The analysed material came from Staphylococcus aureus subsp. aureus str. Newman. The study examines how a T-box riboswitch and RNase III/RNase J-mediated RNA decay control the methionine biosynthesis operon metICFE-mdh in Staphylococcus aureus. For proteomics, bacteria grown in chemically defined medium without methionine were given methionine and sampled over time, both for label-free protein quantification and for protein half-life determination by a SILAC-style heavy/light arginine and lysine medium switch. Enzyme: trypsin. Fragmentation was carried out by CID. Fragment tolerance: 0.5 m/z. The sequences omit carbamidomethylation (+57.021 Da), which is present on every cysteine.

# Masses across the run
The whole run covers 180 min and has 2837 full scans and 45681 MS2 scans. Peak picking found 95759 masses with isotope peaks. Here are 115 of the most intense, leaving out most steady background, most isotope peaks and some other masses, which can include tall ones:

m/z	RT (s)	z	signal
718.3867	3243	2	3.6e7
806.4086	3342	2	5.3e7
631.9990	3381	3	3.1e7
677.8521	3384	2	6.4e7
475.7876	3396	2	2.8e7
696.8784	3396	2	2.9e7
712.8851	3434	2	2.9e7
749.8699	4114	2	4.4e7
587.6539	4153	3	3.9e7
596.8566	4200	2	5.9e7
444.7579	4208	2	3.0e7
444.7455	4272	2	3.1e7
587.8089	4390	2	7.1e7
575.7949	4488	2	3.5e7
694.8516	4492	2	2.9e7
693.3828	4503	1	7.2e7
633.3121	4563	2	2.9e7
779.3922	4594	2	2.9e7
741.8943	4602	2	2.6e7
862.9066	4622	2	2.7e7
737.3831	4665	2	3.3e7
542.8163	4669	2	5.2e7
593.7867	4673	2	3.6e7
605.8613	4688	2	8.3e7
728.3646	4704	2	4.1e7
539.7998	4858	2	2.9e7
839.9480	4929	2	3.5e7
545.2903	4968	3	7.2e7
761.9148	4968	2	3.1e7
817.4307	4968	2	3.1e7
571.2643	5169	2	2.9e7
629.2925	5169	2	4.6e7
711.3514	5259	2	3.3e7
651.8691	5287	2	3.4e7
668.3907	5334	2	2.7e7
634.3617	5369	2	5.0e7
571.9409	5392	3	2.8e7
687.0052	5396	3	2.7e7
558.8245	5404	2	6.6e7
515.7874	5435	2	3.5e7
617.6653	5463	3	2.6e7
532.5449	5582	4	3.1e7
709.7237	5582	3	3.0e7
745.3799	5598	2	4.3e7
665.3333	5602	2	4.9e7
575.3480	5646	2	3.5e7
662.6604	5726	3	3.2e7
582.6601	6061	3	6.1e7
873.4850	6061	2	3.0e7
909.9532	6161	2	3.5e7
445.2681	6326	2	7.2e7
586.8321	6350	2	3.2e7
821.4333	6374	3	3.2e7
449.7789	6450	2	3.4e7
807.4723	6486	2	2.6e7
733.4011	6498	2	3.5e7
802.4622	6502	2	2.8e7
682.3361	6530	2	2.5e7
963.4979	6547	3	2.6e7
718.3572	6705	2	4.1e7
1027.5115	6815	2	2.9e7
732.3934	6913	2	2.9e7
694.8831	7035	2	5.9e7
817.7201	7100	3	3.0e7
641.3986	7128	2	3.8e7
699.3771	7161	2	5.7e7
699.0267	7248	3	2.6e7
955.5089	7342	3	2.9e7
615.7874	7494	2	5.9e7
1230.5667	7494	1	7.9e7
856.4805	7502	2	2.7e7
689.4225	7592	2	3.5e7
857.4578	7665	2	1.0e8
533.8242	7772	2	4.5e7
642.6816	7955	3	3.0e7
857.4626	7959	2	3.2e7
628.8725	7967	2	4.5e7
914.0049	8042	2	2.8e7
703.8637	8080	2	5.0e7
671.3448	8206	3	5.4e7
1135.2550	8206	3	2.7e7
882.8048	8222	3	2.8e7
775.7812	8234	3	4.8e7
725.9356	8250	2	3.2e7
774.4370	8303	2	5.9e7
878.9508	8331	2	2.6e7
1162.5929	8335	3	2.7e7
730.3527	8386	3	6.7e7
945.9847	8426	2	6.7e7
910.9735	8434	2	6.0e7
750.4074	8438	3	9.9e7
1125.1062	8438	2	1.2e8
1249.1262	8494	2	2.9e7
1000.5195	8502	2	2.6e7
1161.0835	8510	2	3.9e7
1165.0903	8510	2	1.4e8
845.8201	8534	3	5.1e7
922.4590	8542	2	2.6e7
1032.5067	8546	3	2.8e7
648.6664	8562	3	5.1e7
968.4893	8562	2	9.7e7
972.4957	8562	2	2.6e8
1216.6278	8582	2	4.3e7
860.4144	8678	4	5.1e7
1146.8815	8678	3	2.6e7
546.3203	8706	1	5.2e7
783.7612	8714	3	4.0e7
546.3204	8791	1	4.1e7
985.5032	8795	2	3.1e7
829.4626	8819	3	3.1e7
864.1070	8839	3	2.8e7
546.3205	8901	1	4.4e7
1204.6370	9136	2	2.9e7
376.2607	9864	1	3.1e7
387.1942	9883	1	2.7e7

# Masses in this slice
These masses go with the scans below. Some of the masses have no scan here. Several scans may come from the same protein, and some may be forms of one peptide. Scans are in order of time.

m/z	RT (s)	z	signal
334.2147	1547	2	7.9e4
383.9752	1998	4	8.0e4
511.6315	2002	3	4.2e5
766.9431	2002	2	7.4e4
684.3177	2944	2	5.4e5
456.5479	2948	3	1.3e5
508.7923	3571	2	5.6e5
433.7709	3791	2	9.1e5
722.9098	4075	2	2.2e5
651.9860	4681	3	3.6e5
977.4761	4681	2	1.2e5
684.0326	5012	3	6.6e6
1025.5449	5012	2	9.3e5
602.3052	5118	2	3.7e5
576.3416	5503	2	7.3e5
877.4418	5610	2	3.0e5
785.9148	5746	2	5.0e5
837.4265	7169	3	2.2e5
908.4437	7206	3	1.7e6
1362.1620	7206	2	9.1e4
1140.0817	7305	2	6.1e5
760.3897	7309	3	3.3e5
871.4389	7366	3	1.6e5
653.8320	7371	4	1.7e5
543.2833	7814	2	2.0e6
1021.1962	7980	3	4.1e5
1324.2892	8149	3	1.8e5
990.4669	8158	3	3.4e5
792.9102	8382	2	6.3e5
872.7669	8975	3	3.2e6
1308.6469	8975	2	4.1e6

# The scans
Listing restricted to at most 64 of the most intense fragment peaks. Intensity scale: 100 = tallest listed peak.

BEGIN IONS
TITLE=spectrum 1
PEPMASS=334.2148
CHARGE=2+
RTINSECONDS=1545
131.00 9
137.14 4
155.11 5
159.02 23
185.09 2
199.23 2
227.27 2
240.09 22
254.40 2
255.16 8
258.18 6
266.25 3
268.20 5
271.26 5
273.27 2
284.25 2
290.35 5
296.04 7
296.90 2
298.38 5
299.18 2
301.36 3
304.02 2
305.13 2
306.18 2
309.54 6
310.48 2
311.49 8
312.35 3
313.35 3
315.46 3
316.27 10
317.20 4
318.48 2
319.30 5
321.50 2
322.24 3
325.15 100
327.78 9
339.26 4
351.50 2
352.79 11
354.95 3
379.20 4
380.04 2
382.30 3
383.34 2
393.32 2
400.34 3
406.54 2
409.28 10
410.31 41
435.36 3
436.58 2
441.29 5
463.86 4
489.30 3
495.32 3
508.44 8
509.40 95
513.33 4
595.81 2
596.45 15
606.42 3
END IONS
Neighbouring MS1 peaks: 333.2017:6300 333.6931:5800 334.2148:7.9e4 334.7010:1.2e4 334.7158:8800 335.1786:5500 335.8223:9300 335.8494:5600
Match: ASVAALK(+8)
P(correct): 99%
Peak identities: 131.00 a2 | 137.14 y1-18 | 155.11 y1 | 159.02 b2 | 240.09 b3-18 | 255.16 y5^2+ | 258.18 b3 | 268.20 y2 | 322.24 y3-17 | 325.15 precursor-18^2+ | 339.26 y3 | 382.30 b5-18 | 393.32 y4-17 | 400.34 b5 | 410.31 y4 | 495.32 b6-18 | 509.40 y5 | 513.33 b6 | 596.45 y6

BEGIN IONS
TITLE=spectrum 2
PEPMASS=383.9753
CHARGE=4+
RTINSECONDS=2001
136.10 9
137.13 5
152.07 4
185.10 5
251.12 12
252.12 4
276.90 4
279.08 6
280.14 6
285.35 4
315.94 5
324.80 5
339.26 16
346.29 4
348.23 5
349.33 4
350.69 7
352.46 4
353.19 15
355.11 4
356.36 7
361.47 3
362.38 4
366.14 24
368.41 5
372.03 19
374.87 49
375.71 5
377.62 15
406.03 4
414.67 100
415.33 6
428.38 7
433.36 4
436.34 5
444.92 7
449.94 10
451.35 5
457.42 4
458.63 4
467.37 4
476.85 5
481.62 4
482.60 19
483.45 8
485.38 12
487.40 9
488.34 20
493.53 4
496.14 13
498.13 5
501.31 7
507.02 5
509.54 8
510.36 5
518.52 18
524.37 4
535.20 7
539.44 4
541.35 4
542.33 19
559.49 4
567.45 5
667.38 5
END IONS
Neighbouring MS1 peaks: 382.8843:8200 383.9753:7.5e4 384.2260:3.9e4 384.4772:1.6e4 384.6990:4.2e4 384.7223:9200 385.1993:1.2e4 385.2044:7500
Match: K(+8)YNQYPTK(+8)PVIR(+10)
P(correct): 90%
Peak identities: 136.10 imm(Y) | 185.10 y1 | 353.19 b5^2+ | 366.14 y6^2+ | 414.67 y7^2+ | 487.40 y8-18^2+ | 496.14 y8^2+ | 542.33 b4

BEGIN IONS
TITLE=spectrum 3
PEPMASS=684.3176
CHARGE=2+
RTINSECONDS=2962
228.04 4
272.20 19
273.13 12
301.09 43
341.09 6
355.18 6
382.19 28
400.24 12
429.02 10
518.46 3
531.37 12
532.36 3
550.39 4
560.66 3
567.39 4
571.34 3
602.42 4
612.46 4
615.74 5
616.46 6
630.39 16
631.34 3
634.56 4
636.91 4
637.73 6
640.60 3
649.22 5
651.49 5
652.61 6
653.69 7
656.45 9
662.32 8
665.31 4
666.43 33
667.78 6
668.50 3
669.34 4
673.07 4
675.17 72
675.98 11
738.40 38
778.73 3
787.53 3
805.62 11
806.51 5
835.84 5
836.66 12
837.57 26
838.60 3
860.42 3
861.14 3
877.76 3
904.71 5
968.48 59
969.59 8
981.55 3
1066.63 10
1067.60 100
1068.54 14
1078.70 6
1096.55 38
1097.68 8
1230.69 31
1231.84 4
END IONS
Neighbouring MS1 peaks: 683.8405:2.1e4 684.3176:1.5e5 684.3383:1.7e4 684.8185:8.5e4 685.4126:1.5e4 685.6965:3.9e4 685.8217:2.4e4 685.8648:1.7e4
Match: HYVMVSTYDSR(+10)
P(correct): 99%
Peak identities: 272.20 y2 | 301.09 b2 | 382.19 b3-18 | 400.24 b3 | 531.37 b4 | 550.39 y4 | 602.42 a5 | 612.46 b5-18 | 630.39 b5 | 631.34 b5 M+1 | 651.49 y5 | 675.17 precursor-18^2+ | 738.40 y6 | 837.57 y7 | 838.60 y7 M+1 | 968.48 y8 | 969.59 y8 M+1 | 981.55 b8 | 1067.60 y9 | 1068.54 y9 M+1 | 1096.55 b9 | 1097.68 b9 M+1 | 1230.69 y10 | 1231.84 y10 M+1

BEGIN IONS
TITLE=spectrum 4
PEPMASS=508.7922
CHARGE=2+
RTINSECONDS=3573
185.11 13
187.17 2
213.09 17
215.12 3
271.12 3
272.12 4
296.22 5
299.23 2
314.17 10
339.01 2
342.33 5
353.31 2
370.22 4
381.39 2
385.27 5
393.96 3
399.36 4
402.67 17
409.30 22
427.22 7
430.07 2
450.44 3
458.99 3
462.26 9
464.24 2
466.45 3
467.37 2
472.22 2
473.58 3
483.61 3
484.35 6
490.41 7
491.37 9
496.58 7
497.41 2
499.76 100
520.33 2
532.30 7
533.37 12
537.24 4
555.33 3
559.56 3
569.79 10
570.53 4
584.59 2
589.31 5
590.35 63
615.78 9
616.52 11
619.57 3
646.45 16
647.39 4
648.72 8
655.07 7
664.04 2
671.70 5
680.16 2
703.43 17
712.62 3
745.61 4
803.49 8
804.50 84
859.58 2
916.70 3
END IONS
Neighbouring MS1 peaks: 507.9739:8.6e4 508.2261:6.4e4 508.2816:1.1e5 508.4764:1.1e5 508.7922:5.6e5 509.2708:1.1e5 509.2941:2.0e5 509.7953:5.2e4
Match: VITIGAYNR(+10)
P(correct): 99%
Peak identities: 185.11 y1 | 213.09 b2 | 296.22 b3-18 | 299.23 y2 | 314.17 b3 | 399.36 a4 | 402.67 y7^2+ | 409.30 b4-18 | 427.22 b4 | 462.26 y3 | 484.35 b5 | 499.76 precursor-18^2+ | 533.37 y4 | 555.33 b6 | 590.35 y5 | 703.43 y6 | 804.50 y7

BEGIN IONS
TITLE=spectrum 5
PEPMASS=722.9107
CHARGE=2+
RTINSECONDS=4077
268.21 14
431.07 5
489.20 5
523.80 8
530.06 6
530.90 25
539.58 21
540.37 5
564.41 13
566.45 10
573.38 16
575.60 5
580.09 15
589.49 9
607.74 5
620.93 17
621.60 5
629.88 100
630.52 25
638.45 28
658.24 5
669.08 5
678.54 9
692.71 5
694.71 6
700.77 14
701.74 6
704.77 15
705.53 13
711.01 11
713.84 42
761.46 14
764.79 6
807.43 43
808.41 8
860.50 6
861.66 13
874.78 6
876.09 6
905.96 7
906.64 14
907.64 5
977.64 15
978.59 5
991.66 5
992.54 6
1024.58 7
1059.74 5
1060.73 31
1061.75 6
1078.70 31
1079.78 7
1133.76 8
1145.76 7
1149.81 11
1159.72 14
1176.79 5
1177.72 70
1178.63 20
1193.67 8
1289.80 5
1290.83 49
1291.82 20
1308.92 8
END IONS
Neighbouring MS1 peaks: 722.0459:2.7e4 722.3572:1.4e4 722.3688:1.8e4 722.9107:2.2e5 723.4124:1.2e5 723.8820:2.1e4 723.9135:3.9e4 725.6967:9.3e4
Match: GEIPR(+10)EDVATVLK(+8)
P(correct): 50%
Alternative assignments: GEIPR(+10)EDVATVIK(+8) (50%)
These differ only by I and L, which have the same mass.
Peak identities under the best match: 268.21 y2 | 539.58 y5 | 573.38 y10^2+ | 589.49 b11^2+ | 629.88 y11^2+ | 638.45 y6 | 692.71 b6 | 694.71 y12^2+ | 713.84 precursor-18^2+ | 807.43 b7 | 808.41 b7 M+1 | 906.64 b8 | 907.64 b8 M+1 | 977.64 b9 | 978.59 b9 M+1 | 1060.73 b10-18 | 1078.70 b10 | 1079.78 b10 M+1 | 1145.76 y10 | 1149.81 a11 | 1159.72 b11-18 | 1177.72 b11 | 1178.63 b11 M+1 | 1290.83 b12 | 1291.82 b12 M+1

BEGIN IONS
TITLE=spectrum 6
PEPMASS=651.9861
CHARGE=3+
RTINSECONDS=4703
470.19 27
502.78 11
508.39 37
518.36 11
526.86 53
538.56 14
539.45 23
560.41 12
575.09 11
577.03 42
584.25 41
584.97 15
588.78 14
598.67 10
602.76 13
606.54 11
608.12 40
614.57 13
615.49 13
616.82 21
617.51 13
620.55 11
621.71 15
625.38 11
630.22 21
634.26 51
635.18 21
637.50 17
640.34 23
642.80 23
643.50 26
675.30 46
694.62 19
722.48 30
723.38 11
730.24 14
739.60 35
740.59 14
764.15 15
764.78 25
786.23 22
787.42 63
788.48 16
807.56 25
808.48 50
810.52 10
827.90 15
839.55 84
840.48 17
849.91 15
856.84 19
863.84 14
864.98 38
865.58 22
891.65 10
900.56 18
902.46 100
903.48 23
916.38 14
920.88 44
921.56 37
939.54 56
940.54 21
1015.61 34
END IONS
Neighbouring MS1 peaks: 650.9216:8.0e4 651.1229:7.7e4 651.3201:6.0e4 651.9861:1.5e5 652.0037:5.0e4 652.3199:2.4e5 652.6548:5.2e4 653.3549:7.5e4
Match: K(+8)YPEVNAEIDGDDMITK(+8)
P(correct): 99%
Peak identities: 508.39 y9^2+ | 526.86 b9^2+ | 584.25 b10^2+ | 625.38 b5 | 787.42 y7 | 788.48 y7 M+1 | 810.52 b7 | 827.90 y15^2+ | 849.91 b15^2+ | 900.56 b16^2+ or y16-18^2+ | 902.46 y8 | 903.48 y8 M+1 | 939.54 b8 | 940.54 b8 M+1 | 1015.61 y9

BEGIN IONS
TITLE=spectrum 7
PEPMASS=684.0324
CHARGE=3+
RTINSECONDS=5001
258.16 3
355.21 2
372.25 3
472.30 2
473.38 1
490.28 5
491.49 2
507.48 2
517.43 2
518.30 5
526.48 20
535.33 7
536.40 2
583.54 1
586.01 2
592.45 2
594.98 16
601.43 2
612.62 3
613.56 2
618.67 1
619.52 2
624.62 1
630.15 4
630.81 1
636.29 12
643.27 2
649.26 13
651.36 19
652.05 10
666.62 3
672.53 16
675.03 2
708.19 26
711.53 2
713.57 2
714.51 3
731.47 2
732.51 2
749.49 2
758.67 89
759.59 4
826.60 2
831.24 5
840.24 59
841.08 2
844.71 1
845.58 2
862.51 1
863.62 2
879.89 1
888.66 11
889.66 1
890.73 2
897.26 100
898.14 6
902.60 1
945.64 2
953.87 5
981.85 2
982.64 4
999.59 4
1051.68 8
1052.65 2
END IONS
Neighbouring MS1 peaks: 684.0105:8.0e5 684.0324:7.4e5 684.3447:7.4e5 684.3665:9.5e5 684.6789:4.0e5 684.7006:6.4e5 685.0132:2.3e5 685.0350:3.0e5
Match: SGLNYTILHPGALTNAAGSGK(+8)
P(correct): 99%
Peak identities: 258.16 b3 | 372.25 b4 | 518.30 b5-17 | 526.48 y12^2+ | 535.33 b5 | 536.40 b5 M+1 | 586.01 y13-18^2+ | 594.98 y13^2+ | 636.29 b6 | 649.26 y20-18^3+ | 651.36 y14^2+ | 708.19 y15^2+ | 758.67 y16^2+ | 840.24 y17^2+ | 897.26 y18^2+ | 999.59 b9 | 1051.68 y12 | 1052.65 y12 M+1

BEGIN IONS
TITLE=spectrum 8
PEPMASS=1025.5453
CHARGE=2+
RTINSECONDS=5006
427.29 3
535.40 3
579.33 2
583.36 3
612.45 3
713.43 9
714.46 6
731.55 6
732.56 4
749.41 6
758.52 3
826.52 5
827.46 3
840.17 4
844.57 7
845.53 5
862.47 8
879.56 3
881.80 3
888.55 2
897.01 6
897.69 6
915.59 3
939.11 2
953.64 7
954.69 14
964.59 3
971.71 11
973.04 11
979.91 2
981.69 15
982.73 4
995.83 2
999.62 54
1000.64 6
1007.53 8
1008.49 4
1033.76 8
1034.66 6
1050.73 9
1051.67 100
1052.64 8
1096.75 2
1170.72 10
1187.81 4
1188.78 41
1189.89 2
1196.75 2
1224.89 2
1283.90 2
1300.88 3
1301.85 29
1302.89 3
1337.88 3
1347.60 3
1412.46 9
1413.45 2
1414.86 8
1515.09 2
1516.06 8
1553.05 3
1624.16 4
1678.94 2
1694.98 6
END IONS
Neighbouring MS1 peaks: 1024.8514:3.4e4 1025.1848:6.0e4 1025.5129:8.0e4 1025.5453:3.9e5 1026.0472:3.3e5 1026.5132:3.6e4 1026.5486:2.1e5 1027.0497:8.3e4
Same neutral mass as scan 7, in a different charge state and at about the same time. Recurring here: that scan's b5, b9, y12, y16^2+ and y17^2+.
Match: SGLNYTILHPGALTNAAGSGK(+8)
P(correct): 99%
Peak identities: 427.29 y5 | 535.40 b5 | 612.45 y7 | 713.43 y8 | 731.55 b7-18 | 749.41 b7 | 758.52 y16^2+ | 826.52 y9 | 827.46 y9 M+1 | 840.17 y17^2+ | 844.57 b8-18 | 862.47 b8 | 879.56 y10-18 | 953.64 y19^2+ | 954.69 y11 | 971.71 a9 | 973.04 y20-18^2+ | 981.69 b9-18 | 999.62 b9 | 1000.64 b9 M+1 | 1033.76 y12-18 | 1051.67 y12 | 1052.64 y12 M+1 | 1096.75 b10 | 1170.72 y13-18 | 1188.78 y13 | 1189.89 y13 M+1 | 1196.75 a12 | 1224.89 b12 | 1283.90 y14-18 | 1301.85 y14 | 1302.89 y14 M+1 | 1337.88 b13 | 1414.86 y15 | 1516.06 y16 | 1553.05 b15 | 1678.94 y17 | 1694.98 b17

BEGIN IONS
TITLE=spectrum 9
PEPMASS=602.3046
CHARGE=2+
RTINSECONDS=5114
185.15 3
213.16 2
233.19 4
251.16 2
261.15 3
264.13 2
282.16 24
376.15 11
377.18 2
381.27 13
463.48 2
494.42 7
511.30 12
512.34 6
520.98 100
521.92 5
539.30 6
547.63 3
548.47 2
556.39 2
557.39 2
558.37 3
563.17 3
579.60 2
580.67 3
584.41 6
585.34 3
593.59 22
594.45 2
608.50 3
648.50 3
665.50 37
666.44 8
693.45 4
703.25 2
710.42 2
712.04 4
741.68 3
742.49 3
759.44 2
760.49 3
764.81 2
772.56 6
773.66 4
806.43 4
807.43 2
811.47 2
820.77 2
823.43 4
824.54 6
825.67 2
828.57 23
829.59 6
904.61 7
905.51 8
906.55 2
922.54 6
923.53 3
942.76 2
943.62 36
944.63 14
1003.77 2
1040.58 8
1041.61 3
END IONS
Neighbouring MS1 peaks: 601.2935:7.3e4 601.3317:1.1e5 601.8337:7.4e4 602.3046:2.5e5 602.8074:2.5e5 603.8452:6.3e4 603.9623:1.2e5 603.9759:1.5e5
Match: YPDYGNLVPR(+10)
P(correct): 99%
Peak identities: 185.15 y1 | 233.19 a2 | 261.15 b2 | 282.16 y2 | 376.15 b3 | 377.18 b3 M+1 | 381.27 y3 | 494.42 y4 | 511.30 a4 | 520.98 y9^2+ | 539.30 b4 | 593.59 precursor-18^2+ | 608.50 y5 | 648.50 y6-17 | 665.50 y6 | 666.44 y6 M+1 | 710.42 b6 | 806.43 b7-17 | 807.43 b7-17 M+1 | 823.43 b7 | 828.57 y7 | 829.59 y7 M+1 | 905.51 b8-17 | 906.55 b8-17 M+1 | 922.54 b8 | 923.53 b8 M+1 | 943.62 y8 | 944.63 y8 M+1 | 1040.58 y9 | 1041.61 y9 M+1

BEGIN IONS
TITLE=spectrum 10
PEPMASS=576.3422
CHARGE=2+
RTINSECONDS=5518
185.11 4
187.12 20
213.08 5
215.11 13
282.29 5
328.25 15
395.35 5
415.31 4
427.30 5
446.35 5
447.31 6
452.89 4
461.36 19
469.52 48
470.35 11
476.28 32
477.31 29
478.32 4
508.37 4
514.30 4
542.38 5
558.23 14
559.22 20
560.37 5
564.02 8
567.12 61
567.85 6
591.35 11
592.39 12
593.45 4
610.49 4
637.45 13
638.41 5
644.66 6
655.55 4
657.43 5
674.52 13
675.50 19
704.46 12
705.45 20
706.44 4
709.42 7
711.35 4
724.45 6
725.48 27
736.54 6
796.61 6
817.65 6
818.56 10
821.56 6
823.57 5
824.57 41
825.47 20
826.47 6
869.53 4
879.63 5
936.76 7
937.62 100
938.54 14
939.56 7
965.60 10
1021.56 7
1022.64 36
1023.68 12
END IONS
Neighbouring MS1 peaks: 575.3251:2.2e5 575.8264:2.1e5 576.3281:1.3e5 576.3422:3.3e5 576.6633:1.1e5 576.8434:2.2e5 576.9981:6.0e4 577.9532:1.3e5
Match: TIIVDLDGAVK(+8)
P(correct): 99%
Peak identities: 187.12 a2 | 215.11 b2 | 328.25 b3 | 427.30 b4 | 469.52 y9^2+ | 542.38 b5 | 567.12 precursor-18^2+ | 592.39 y6-18 | 610.49 y6 | 637.45 b6-18 | 638.41 b6-18 M+1 | 655.55 b6 | 725.48 y7 | 824.57 y8 | 825.47 y8 M+1 | 937.62 y9 | 938.54 y9 M+1

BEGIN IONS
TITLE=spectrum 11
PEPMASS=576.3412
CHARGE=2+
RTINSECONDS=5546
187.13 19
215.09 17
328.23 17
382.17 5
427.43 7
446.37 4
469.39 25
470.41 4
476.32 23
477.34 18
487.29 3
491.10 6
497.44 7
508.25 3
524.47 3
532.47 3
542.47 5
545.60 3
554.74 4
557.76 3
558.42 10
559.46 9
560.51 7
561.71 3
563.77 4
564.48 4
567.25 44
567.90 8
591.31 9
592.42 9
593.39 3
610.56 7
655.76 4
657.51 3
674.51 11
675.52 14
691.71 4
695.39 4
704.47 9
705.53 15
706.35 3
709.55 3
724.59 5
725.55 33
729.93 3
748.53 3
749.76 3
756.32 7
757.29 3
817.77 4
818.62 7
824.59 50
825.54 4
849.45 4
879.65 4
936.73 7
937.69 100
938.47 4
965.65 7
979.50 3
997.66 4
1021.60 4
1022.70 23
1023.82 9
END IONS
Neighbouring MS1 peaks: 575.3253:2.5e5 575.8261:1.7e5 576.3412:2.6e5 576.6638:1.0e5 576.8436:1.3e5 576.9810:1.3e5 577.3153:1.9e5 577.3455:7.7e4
The same precursor as scan 10 and at about the same time. The peaks in common include that scan's b3, b4, b5, y6, y7, y8, y9 and y9^2+.
Match: TIIVDLDGAVK(+8)
P(correct): 99%
Peak identities: 187.13 a2 | 215.09 b2 | 328.23 b3 | 427.43 b4 | 469.39 y9^2+ | 497.44 y5 | 524.47 b5-18 | 542.47 b5 | 567.25 precursor-18^2+ | 610.56 y6 | 725.55 y7 | 824.59 y8 | 825.54 y8 M+1 | 937.69 y9 | 997.66 b10

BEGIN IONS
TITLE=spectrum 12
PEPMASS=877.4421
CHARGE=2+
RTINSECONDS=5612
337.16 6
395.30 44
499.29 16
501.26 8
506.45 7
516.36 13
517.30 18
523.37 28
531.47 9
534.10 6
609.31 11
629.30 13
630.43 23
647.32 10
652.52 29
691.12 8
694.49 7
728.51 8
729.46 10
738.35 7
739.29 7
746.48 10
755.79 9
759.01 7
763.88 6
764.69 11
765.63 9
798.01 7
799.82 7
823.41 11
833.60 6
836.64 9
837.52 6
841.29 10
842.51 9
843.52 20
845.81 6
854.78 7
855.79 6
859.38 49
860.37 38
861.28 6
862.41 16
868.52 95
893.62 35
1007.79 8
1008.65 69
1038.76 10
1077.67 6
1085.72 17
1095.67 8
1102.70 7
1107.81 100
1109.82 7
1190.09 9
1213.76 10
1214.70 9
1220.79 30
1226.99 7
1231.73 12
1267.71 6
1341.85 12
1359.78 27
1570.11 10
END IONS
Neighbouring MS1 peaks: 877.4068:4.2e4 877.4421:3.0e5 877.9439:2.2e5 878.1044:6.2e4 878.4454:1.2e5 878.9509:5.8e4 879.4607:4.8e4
Match: QSCSAIVDQLEQPIR(+10)
P(correct): 99%
Peak identities: 395.30 y3 | 516.36 b5-18 | 517.30 b5-17 | 523.37 y4 | 534.10 b5 | 629.30 b6-18 | 630.43 b6-17 | 647.32 b6 | 652.52 y5 | 728.51 b7-18 | 729.46 b7-17 | 746.48 b7 | 833.60 a8 | 843.52 b8-18 | 868.52 precursor-18^2+ | 893.62 y7 | 1008.65 y8 | 1085.72 b10-17 | 1102.70 b10 | 1107.81 y9 | 1213.76 b11-18 | 1220.79 y10 | 1231.73 b11 | 1341.85 b12-18 | 1359.78 b12 | 1570.11 b14

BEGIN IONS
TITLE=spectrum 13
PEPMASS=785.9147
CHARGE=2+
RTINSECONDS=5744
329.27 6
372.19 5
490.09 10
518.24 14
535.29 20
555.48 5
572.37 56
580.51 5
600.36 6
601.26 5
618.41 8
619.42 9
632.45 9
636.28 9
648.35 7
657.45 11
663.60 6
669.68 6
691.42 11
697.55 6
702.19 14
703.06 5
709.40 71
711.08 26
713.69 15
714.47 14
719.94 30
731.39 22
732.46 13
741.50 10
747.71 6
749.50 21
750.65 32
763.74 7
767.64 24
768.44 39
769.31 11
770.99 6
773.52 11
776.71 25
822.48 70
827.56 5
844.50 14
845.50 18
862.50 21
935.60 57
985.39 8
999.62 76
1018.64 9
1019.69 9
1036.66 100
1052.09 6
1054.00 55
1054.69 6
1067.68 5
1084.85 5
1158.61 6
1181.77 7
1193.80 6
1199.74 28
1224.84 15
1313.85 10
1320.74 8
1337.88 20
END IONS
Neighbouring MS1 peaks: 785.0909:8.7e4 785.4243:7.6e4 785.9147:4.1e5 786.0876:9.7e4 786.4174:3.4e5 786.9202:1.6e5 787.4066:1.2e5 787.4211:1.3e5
Relative to scan 7, this peptide measures about 479.26 Da lighter. The peaks in common include that scan's b4, b5, b6 and b9. Moved by the same mass, divided by the ion's charge: that scan's y12 to 572.37 (y6 here), y17^2+ to 600.36 (y11^2+ here), y18^2+ to 657.45 (y12^2+ here).
Match: SGLNYTILHPGALTN
P(correct): 99%
Peak identities: 329.27 y3-18 | 372.19 b4 | 518.24 b5-17 | 535.29 b5 | 555.48 y6-17 | 572.37 y6 | 600.36 y11^2+ | 618.41 b6-18 | 619.42 b6-17 | 636.28 b6 | 657.45 y12^2+ | 691.42 y7-18 | 709.40 y7 | 719.94 b14^2+ | 731.39 b7-18 | 749.50 b7 | 822.48 y8 | 844.50 b8-18 | 845.50 b8-17 | 862.50 b8 | 935.60 y9 | 999.62 b9 | 1018.64 y10-18 | 1036.66 y10 | 1181.77 y11-18 | 1199.74 y11 | 1224.84 b12 | 1313.85 y12 | 1320.74 b13-17 | 1337.88 b13

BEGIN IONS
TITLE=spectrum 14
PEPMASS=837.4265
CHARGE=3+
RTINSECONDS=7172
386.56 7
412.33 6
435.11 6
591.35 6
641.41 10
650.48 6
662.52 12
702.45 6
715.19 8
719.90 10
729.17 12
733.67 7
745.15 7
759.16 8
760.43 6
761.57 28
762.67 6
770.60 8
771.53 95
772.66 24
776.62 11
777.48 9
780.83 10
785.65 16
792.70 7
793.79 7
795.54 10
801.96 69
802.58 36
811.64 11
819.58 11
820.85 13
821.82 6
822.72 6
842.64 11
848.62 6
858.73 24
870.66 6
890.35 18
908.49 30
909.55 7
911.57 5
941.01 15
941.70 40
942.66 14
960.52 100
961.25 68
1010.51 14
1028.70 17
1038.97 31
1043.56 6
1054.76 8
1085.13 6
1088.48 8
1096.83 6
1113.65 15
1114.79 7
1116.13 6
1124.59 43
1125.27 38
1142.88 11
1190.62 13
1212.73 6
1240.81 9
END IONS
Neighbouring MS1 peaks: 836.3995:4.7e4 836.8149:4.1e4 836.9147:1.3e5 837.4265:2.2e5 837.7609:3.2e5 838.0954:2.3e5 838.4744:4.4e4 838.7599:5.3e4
Match: MMGDGVGFIPEK(+8)GEIVAPFDGTVK(+8)
P(correct): 99%
Peak identities: 386.56 y7^2+ | 412.33 y4 | 435.11 b4 | 591.35 b6 | 729.17 b14^2+ | 771.53 y7 | 772.66 y7 M+1 | 776.62 b15-18^2+ | 785.65 b15^2+ | 795.54 b8 | 801.96 y15^2+ | 842.64 y8 | 858.73 y16^2+ | 870.66 b17^2+ | 908.49 b9 | 909.55 b9 M+1 | 941.70 y9 | 942.66 y9 M+1 | 960.52 y18^2+ | 1010.51 y19^2+ | 1038.97 y20^2+ | 1054.76 y10 | 1124.59 y22^2+ | 1240.81 y12

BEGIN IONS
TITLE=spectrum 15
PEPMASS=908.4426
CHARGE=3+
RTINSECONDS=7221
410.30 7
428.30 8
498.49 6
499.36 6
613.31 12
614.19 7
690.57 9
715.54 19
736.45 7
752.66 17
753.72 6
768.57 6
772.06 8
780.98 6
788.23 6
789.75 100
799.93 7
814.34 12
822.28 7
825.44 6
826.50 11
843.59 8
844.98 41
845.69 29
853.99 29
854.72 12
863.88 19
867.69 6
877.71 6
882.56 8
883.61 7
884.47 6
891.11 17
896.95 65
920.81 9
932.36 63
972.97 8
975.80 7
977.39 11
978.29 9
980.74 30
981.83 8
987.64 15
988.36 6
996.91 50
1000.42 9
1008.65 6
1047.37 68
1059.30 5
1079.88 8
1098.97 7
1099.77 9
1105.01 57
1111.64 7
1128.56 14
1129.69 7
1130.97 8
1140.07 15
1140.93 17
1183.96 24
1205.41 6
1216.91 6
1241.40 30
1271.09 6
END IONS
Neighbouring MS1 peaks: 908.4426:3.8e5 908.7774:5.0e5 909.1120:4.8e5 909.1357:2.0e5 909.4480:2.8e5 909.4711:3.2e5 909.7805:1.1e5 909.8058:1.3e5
Match: QNDSADTEGVEPTYHVLDLQNVLR(+10)
P(correct): 99%
Peak identities: 613.31 b6-18 or b12-18^2+ | 690.57 y11^2+ | 752.66 y6 | 753.72 y6 M+1 | 789.75 y13^2+ or y21^3+ | 844.98 y14-18^2+ | 853.99 y14^2+ | 932.36 y16^2+ | 977.39 b18-18^2+ | 980.74 y8 | 981.83 y8 M+1 | 987.64 y17-18^2+ | 996.91 y17^2+ | 1000.42 b10-17 | 1047.37 y18^2+ | 1105.01 y19^2+ | 1128.56 b11-18 | 1129.69 b11-18 M+1 | 1140.07 y20^2+ | 1183.96 y21^2+ | 1241.40 y22^2+

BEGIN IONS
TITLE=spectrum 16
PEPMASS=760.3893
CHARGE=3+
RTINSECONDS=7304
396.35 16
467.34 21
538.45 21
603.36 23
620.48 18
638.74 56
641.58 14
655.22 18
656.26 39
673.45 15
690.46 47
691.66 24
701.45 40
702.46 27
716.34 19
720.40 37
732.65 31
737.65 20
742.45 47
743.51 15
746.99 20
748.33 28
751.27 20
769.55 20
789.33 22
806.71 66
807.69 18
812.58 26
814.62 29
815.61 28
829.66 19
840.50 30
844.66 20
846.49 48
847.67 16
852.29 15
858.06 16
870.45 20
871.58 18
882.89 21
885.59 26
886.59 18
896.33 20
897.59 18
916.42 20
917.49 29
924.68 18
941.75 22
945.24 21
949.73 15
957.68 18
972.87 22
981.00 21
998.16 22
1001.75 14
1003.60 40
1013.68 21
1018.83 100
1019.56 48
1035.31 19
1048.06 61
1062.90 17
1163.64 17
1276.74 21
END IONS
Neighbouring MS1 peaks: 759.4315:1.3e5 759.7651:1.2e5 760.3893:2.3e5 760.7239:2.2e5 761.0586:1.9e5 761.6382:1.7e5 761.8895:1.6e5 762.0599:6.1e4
Match: TAYAGATTGQQLLYALDEQVR(+10)
P(correct): 90%
Peak identities: 638.74 b13^2+ | 656.26 y5 | 720.40 b14^2+ | 769.55 y6 | 812.58 b16^2+ | 840.50 y7 | 972.87 y18^2+ | 1003.60 y8 | 1048.06 b20^2+ | 1163.64 b12 | 1276.74 b13

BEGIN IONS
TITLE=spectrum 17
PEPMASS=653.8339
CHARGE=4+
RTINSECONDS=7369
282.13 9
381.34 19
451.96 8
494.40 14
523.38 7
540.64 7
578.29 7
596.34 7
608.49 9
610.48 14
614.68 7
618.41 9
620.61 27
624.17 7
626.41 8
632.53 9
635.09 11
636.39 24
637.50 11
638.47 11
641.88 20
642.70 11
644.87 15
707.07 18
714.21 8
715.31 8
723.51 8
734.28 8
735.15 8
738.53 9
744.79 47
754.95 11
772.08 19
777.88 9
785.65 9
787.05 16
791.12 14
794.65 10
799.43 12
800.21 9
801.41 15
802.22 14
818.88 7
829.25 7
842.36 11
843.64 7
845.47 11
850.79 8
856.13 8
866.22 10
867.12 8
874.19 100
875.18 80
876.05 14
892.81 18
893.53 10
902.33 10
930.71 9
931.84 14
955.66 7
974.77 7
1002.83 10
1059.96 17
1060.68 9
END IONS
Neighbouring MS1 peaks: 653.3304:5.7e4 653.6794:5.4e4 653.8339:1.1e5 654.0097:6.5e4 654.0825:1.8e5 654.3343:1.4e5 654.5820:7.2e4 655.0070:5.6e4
Against scan 9, this peptide measures about 1408.71 Da heavier. Recurring here: scan 9's y2, y3, y4 and y5.
Match: DGK(+8)PWYFLEEK(+8)YPDYGNLVPR(+10)
P(correct): 99%
Peak identities: 282.13 y2 | 381.34 y3 | 451.96 b7^2+ | 494.40 y4 | 608.49 y5 | 744.79 b18^3+ | 787.05 b12^2+ | 799.43 y13^2+ | 856.13 y14^2+ | 902.33 b7 | 974.77 b15^2+ | 1059.96 b17^2+

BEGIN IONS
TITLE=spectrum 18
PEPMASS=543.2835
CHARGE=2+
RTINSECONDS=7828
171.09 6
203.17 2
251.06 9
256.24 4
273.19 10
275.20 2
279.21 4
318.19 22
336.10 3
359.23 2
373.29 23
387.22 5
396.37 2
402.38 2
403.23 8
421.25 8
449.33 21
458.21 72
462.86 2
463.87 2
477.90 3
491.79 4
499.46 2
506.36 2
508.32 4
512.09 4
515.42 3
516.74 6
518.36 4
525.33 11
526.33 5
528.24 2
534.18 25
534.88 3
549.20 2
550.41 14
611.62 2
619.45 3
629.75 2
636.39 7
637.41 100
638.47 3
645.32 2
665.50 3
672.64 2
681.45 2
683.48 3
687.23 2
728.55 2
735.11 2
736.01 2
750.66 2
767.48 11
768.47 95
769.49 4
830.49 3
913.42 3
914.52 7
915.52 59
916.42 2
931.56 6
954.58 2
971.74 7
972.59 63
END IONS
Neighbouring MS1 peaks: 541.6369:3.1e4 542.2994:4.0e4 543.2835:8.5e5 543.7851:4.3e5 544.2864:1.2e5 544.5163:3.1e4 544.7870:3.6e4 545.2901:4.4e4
Match: LGFMSFFTK(+8)
P(correct): 99%
Peak identities: 171.09 b2 | 256.24 y2 | 318.19 b3 | 403.23 y3 | 421.25 a4 | 449.33 b4 | 458.21 y7^2+ | 508.32 a5 | 518.36 b5-18 | 534.18 precursor-18^2+ | 550.41 y4 | 619.45 y5-18 | 637.41 y5 | 638.47 y5 M+1 | 665.50 b6-18 | 683.48 b6 | 768.47 y6 | 769.49 y6 M+1 | 830.49 b7 | 913.42 b8-18 | 915.52 y7 | 916.42 y7 M+1 | 931.56 b8 | 954.58 y8-18 | 972.59 y8

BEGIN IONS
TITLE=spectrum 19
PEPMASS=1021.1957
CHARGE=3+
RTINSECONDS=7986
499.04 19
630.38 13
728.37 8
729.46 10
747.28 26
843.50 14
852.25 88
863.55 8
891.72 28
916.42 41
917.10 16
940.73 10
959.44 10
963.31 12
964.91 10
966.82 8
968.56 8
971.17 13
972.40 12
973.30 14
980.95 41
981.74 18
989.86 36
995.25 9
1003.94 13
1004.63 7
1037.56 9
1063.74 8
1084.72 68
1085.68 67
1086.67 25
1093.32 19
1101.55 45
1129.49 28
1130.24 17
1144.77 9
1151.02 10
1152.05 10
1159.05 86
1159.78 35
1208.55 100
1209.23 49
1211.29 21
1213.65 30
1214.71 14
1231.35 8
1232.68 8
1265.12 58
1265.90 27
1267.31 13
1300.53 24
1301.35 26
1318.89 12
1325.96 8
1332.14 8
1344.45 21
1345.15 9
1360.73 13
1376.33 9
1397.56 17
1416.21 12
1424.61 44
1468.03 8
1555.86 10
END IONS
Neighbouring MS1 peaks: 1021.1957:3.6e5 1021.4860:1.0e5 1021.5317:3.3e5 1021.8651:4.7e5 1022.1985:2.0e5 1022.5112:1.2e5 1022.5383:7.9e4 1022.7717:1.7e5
Match: QSCSAIVDQLEQPIR(+10)LEPMNTFPVIR(+10)
P(correct): 99%
Peak identities: 630.38 b6-17 | 728.37 b7-18 | 747.28 y12^2+ | 852.25 y14^2+ | 916.42 y15^2+ | 980.95 y16^2+ | 989.86 b17^2+ | 1037.56 y17^2+ | 1084.72 y9 | 1101.55 y18^2+ | 1159.05 y19^2+ | 1208.55 y20^2+ | 1211.29 b21^2+ | 1213.65 y10 | 1214.71 y10 M+1 | 1265.12 y21^2+ | 1300.53 y22^2+

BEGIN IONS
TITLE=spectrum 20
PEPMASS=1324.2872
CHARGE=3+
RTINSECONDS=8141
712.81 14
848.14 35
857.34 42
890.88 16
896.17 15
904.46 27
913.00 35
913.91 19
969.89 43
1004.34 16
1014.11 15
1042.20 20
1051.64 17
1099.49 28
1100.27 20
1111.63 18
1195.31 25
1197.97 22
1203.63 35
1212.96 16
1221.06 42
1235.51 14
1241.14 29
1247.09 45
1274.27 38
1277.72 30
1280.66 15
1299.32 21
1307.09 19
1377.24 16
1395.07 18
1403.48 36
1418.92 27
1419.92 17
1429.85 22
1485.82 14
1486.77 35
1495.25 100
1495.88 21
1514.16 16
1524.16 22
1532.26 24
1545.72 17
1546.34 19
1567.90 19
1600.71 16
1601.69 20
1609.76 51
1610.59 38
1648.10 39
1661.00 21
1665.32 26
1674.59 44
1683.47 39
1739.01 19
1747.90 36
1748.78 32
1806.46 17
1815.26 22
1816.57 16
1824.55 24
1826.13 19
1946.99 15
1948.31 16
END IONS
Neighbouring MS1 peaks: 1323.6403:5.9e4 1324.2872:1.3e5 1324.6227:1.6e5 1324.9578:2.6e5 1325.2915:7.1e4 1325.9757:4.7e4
Match: EIVTSNHFNHQEFQIISGDQDIK(+8)DALTQFENETD
P(correct): 60%
Alternative assignments: something unlisted (40%)
Peak identities: 913.00 b15^2+ | 969.89 b16^2+ | 1099.49 b19^2+ | 1203.63 b31^3+ | 1485.82 b26-18^2+ | 1545.72 b27^2+ | 1609.76 b28^2+ | 1806.46 y31-18^2+ | 1815.26 y31^2+ | 1946.99 y17

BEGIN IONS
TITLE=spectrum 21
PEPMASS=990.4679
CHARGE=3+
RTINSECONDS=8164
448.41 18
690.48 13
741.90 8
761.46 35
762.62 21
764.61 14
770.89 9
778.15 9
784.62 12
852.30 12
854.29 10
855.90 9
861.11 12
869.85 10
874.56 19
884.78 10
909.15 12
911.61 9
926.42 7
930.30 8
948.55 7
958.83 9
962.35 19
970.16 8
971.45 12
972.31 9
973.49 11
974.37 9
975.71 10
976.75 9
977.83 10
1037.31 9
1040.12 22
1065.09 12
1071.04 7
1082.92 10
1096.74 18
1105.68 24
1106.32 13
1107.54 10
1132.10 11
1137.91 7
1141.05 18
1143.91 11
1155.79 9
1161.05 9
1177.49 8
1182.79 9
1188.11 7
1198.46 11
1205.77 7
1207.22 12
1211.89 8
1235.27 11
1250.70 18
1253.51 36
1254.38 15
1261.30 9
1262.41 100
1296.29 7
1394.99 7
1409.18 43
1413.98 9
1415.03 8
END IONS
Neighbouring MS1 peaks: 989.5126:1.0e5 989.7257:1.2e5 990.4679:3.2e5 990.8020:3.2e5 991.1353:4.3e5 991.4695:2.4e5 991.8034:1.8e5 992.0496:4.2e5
Match: GEGDSPWIHFDDTVYGGDFLANQPPVK(+8)
P(correct): 90%
Peak identities: 448.41 y4 | 690.48 y6 | 761.46 y7 | 762.62 y7 M+1 | 874.56 y8 | 1250.70 y12 | 1262.41 y22^2+

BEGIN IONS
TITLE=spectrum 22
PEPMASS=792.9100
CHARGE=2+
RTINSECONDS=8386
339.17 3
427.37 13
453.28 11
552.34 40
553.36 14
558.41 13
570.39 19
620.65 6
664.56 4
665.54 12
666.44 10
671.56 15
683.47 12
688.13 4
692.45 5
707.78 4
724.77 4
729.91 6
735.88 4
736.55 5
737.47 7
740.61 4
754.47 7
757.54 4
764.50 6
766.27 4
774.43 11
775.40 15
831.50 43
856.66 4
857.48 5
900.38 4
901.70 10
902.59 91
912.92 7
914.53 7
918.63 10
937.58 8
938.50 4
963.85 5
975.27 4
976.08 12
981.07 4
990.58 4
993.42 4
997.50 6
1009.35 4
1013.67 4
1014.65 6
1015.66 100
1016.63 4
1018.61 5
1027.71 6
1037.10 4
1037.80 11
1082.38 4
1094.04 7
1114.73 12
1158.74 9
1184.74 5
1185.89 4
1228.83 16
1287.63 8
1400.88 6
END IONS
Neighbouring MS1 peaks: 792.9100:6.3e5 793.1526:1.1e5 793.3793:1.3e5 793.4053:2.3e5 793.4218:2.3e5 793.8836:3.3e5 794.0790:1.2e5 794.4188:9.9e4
Match: ENLNVIACLMEIR(+10)
P(correct): 99%
Peak identities: 427.37 y3 | 453.28 b4-18 | 552.34 b5-18 | 558.41 y4 | 570.39 b5 | 665.54 b6-18 | 671.56 y5 | 683.47 b6 | 736.55 b7-18 | 737.47 b7-17 | 754.47 b7 | 831.50 y6 | 902.59 y7 | 914.53 b8 | 1015.66 y8 | 1016.63 y8 M+1 | 1027.71 b9 | 1114.73 y9 | 1158.74 b10 | 1228.83 y10 | 1287.63 b11 | 1400.88 b12

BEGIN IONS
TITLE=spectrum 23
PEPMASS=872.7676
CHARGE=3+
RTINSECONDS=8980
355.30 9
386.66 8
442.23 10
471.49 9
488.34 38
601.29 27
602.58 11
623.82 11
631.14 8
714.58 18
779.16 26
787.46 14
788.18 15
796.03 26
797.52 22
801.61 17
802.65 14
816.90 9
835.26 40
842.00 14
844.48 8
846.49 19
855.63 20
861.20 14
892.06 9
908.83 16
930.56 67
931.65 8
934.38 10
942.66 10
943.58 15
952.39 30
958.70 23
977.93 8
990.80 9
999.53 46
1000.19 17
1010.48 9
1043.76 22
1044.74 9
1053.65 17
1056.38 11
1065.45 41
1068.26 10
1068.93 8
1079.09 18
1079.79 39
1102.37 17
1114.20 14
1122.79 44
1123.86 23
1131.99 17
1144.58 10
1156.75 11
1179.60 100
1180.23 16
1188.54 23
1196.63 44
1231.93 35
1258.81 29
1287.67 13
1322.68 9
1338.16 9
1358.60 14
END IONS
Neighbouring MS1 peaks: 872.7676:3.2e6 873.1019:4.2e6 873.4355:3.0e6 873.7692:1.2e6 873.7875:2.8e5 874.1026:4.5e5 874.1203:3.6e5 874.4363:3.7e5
Match: LQISPEETEEMANTLESILDFAK(+8)
P(correct): 99%
Peak identities: 355.30 b3 | 488.34 y4 | 714.58 y6 | 787.46 b14^2+ | 797.52 b7 | 801.61 y7 | 835.26 b15-18^2+ | 908.83 b16^2+ | 930.56 y8 | 931.65 y8 M+1 | 952.39 b17^2+ | 999.53 b18-18^2+ | 1043.76 y9 | 1044.74 y9 M+1 | 1065.45 b19^2+ | 1122.79 b20^2+ | 1156.75 b10 | 1231.93 b22^2+ | 1258.81 y11 | 1287.67 b11

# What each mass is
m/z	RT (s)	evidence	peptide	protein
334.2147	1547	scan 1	ASVAALK(+8)	odhB
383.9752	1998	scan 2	K(+8)YNQYPTK(+8)PVIR(+10)	odhB
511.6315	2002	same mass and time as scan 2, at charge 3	K(+8)YNQYPTK(+8)PVIR(+10)	odhB
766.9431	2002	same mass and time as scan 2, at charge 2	K(+8)YNQYPTK(+8)PVIR(+10)	odhB
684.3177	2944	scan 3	HYVMVSTYDSR(+10)	Uncharacterized protein (A0A0H3KI18)
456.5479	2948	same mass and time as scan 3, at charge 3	HYVMVSTYDSR(+10)	Uncharacterized protein (A0A0H3KI18)
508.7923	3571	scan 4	VITIGAYNR(+10)	sdhA
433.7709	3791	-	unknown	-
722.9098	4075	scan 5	GEIPR(+10)EDVATVLK(+8) (I or L uncertain)	Uncharacterized protein (A0A0H3KI18)
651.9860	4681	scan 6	K(+8)YPEVNAEIDGDDMITK(+8)	odhB
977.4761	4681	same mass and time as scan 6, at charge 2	K(+8)YPEVNAEIDGDDMITK(+8)	odhB
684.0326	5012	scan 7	SGLNYTILHPGALTNAAGSGK(+8)	Uncharacterized protein (A0A0H3KI18)
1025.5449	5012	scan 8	SGLNYTILHPGALTNAAGSGK(+8)	Uncharacterized protein (A0A0H3KI18)
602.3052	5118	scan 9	YPDYGNLVPR(+10)	sdhA
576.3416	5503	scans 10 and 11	TIIVDLDGAVK(+8)	Uncharacterized protein (A0A0H3KI18)
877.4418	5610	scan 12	QSCSAIVDQLEQPIR(+10)	sdhB
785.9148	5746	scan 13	SGLNYTILHPGALTN	Uncharacterized protein (A0A0H3KI18)
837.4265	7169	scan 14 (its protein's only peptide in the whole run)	MMGDGVGFIPEK(+8)GEIVAPFDGTVK(+8)	glcB (rests on one peptide)
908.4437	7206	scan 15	QNDSADTEGVEPTYHVLDLQNVLR(+10)	gatC
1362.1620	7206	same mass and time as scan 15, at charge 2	QNDSADTEGVEPTYHVLDLQNVLR(+10)	gatC
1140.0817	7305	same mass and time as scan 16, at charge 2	TAYAGATTGQQLLYALDEQVR(+10)	sdhA
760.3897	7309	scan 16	TAYAGATTGQQLLYALDEQVR(+10)	sdhA
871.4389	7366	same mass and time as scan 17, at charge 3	DGK(+8)PWYFLEEK(+8)YPDYGNLVPR(+10)	sdhA
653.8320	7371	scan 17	DGK(+8)PWYFLEEK(+8)YPDYGNLVPR(+10)	sdhA
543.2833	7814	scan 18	LGFMSFFTK(+8)	odhB
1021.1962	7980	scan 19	QSCSAIVDQLEQPIR(+10)LEPMNTFPVIR(+10)	sdhB
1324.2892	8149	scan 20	EIVTSNHFNHQEFQIISGDQDIK(+8)DALTQFENETD (uncertain)	Uncharacterized protein (A0A0H3KI18), if the peptide is right
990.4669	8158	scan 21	GEGDSPWIHFDDTVYGGDFLANQPPVK(+8)	sdhA
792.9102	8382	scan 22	ENLNVIACLMEIR(+10)	sdhB
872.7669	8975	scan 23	LQISPEETEEMANTLESILDFAK(+8)	gatC
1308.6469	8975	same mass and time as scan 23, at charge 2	LQISPEETEEMANTLESILDFAK(+8)	gatC

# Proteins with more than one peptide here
- Scans 1, 2, 6 and 18: 4 peptides of Dihydrolipoyllysine-residue succinyltransferase component of 2-oxoglutarate dehydrogenase complex (odhB, Q99U75). These scans cover residues 182-193 and 248-280 of its 422 residues.
- Scans 3, 5, 7, 8, 10, 11 and 13: 5 peptides of Uncharacterized protein (NWMN_2048, A0A0H3KI18). These scans cover residues 85-95, 107-117, 144-164 and 175-187 of its 221 residues. Scan 20 may belong here too.
- Scans 4, 9, 16, 17 and 21: 5 peptides of succinate dehydrogenase (sdhA, A0A0H3K851). These scans cover residues 57-83, 124-144, 265-285 and 517-525 of its 588 residues.
- Scans 12, 19 and 22: 3 peptides of succinate dehydrogenase (sdhB, A0A0H3KFW0). These scans cover residues 48-60 and 98-123 of its 271 residues.
- Scans 15 and 23: 2 peptides of Aspartyl/glutamyl-tRNA(Asn/Gln) amidotransferase subunit C (gatC, A6QIC9). These scans cover residues 18-64 of its 100 residues.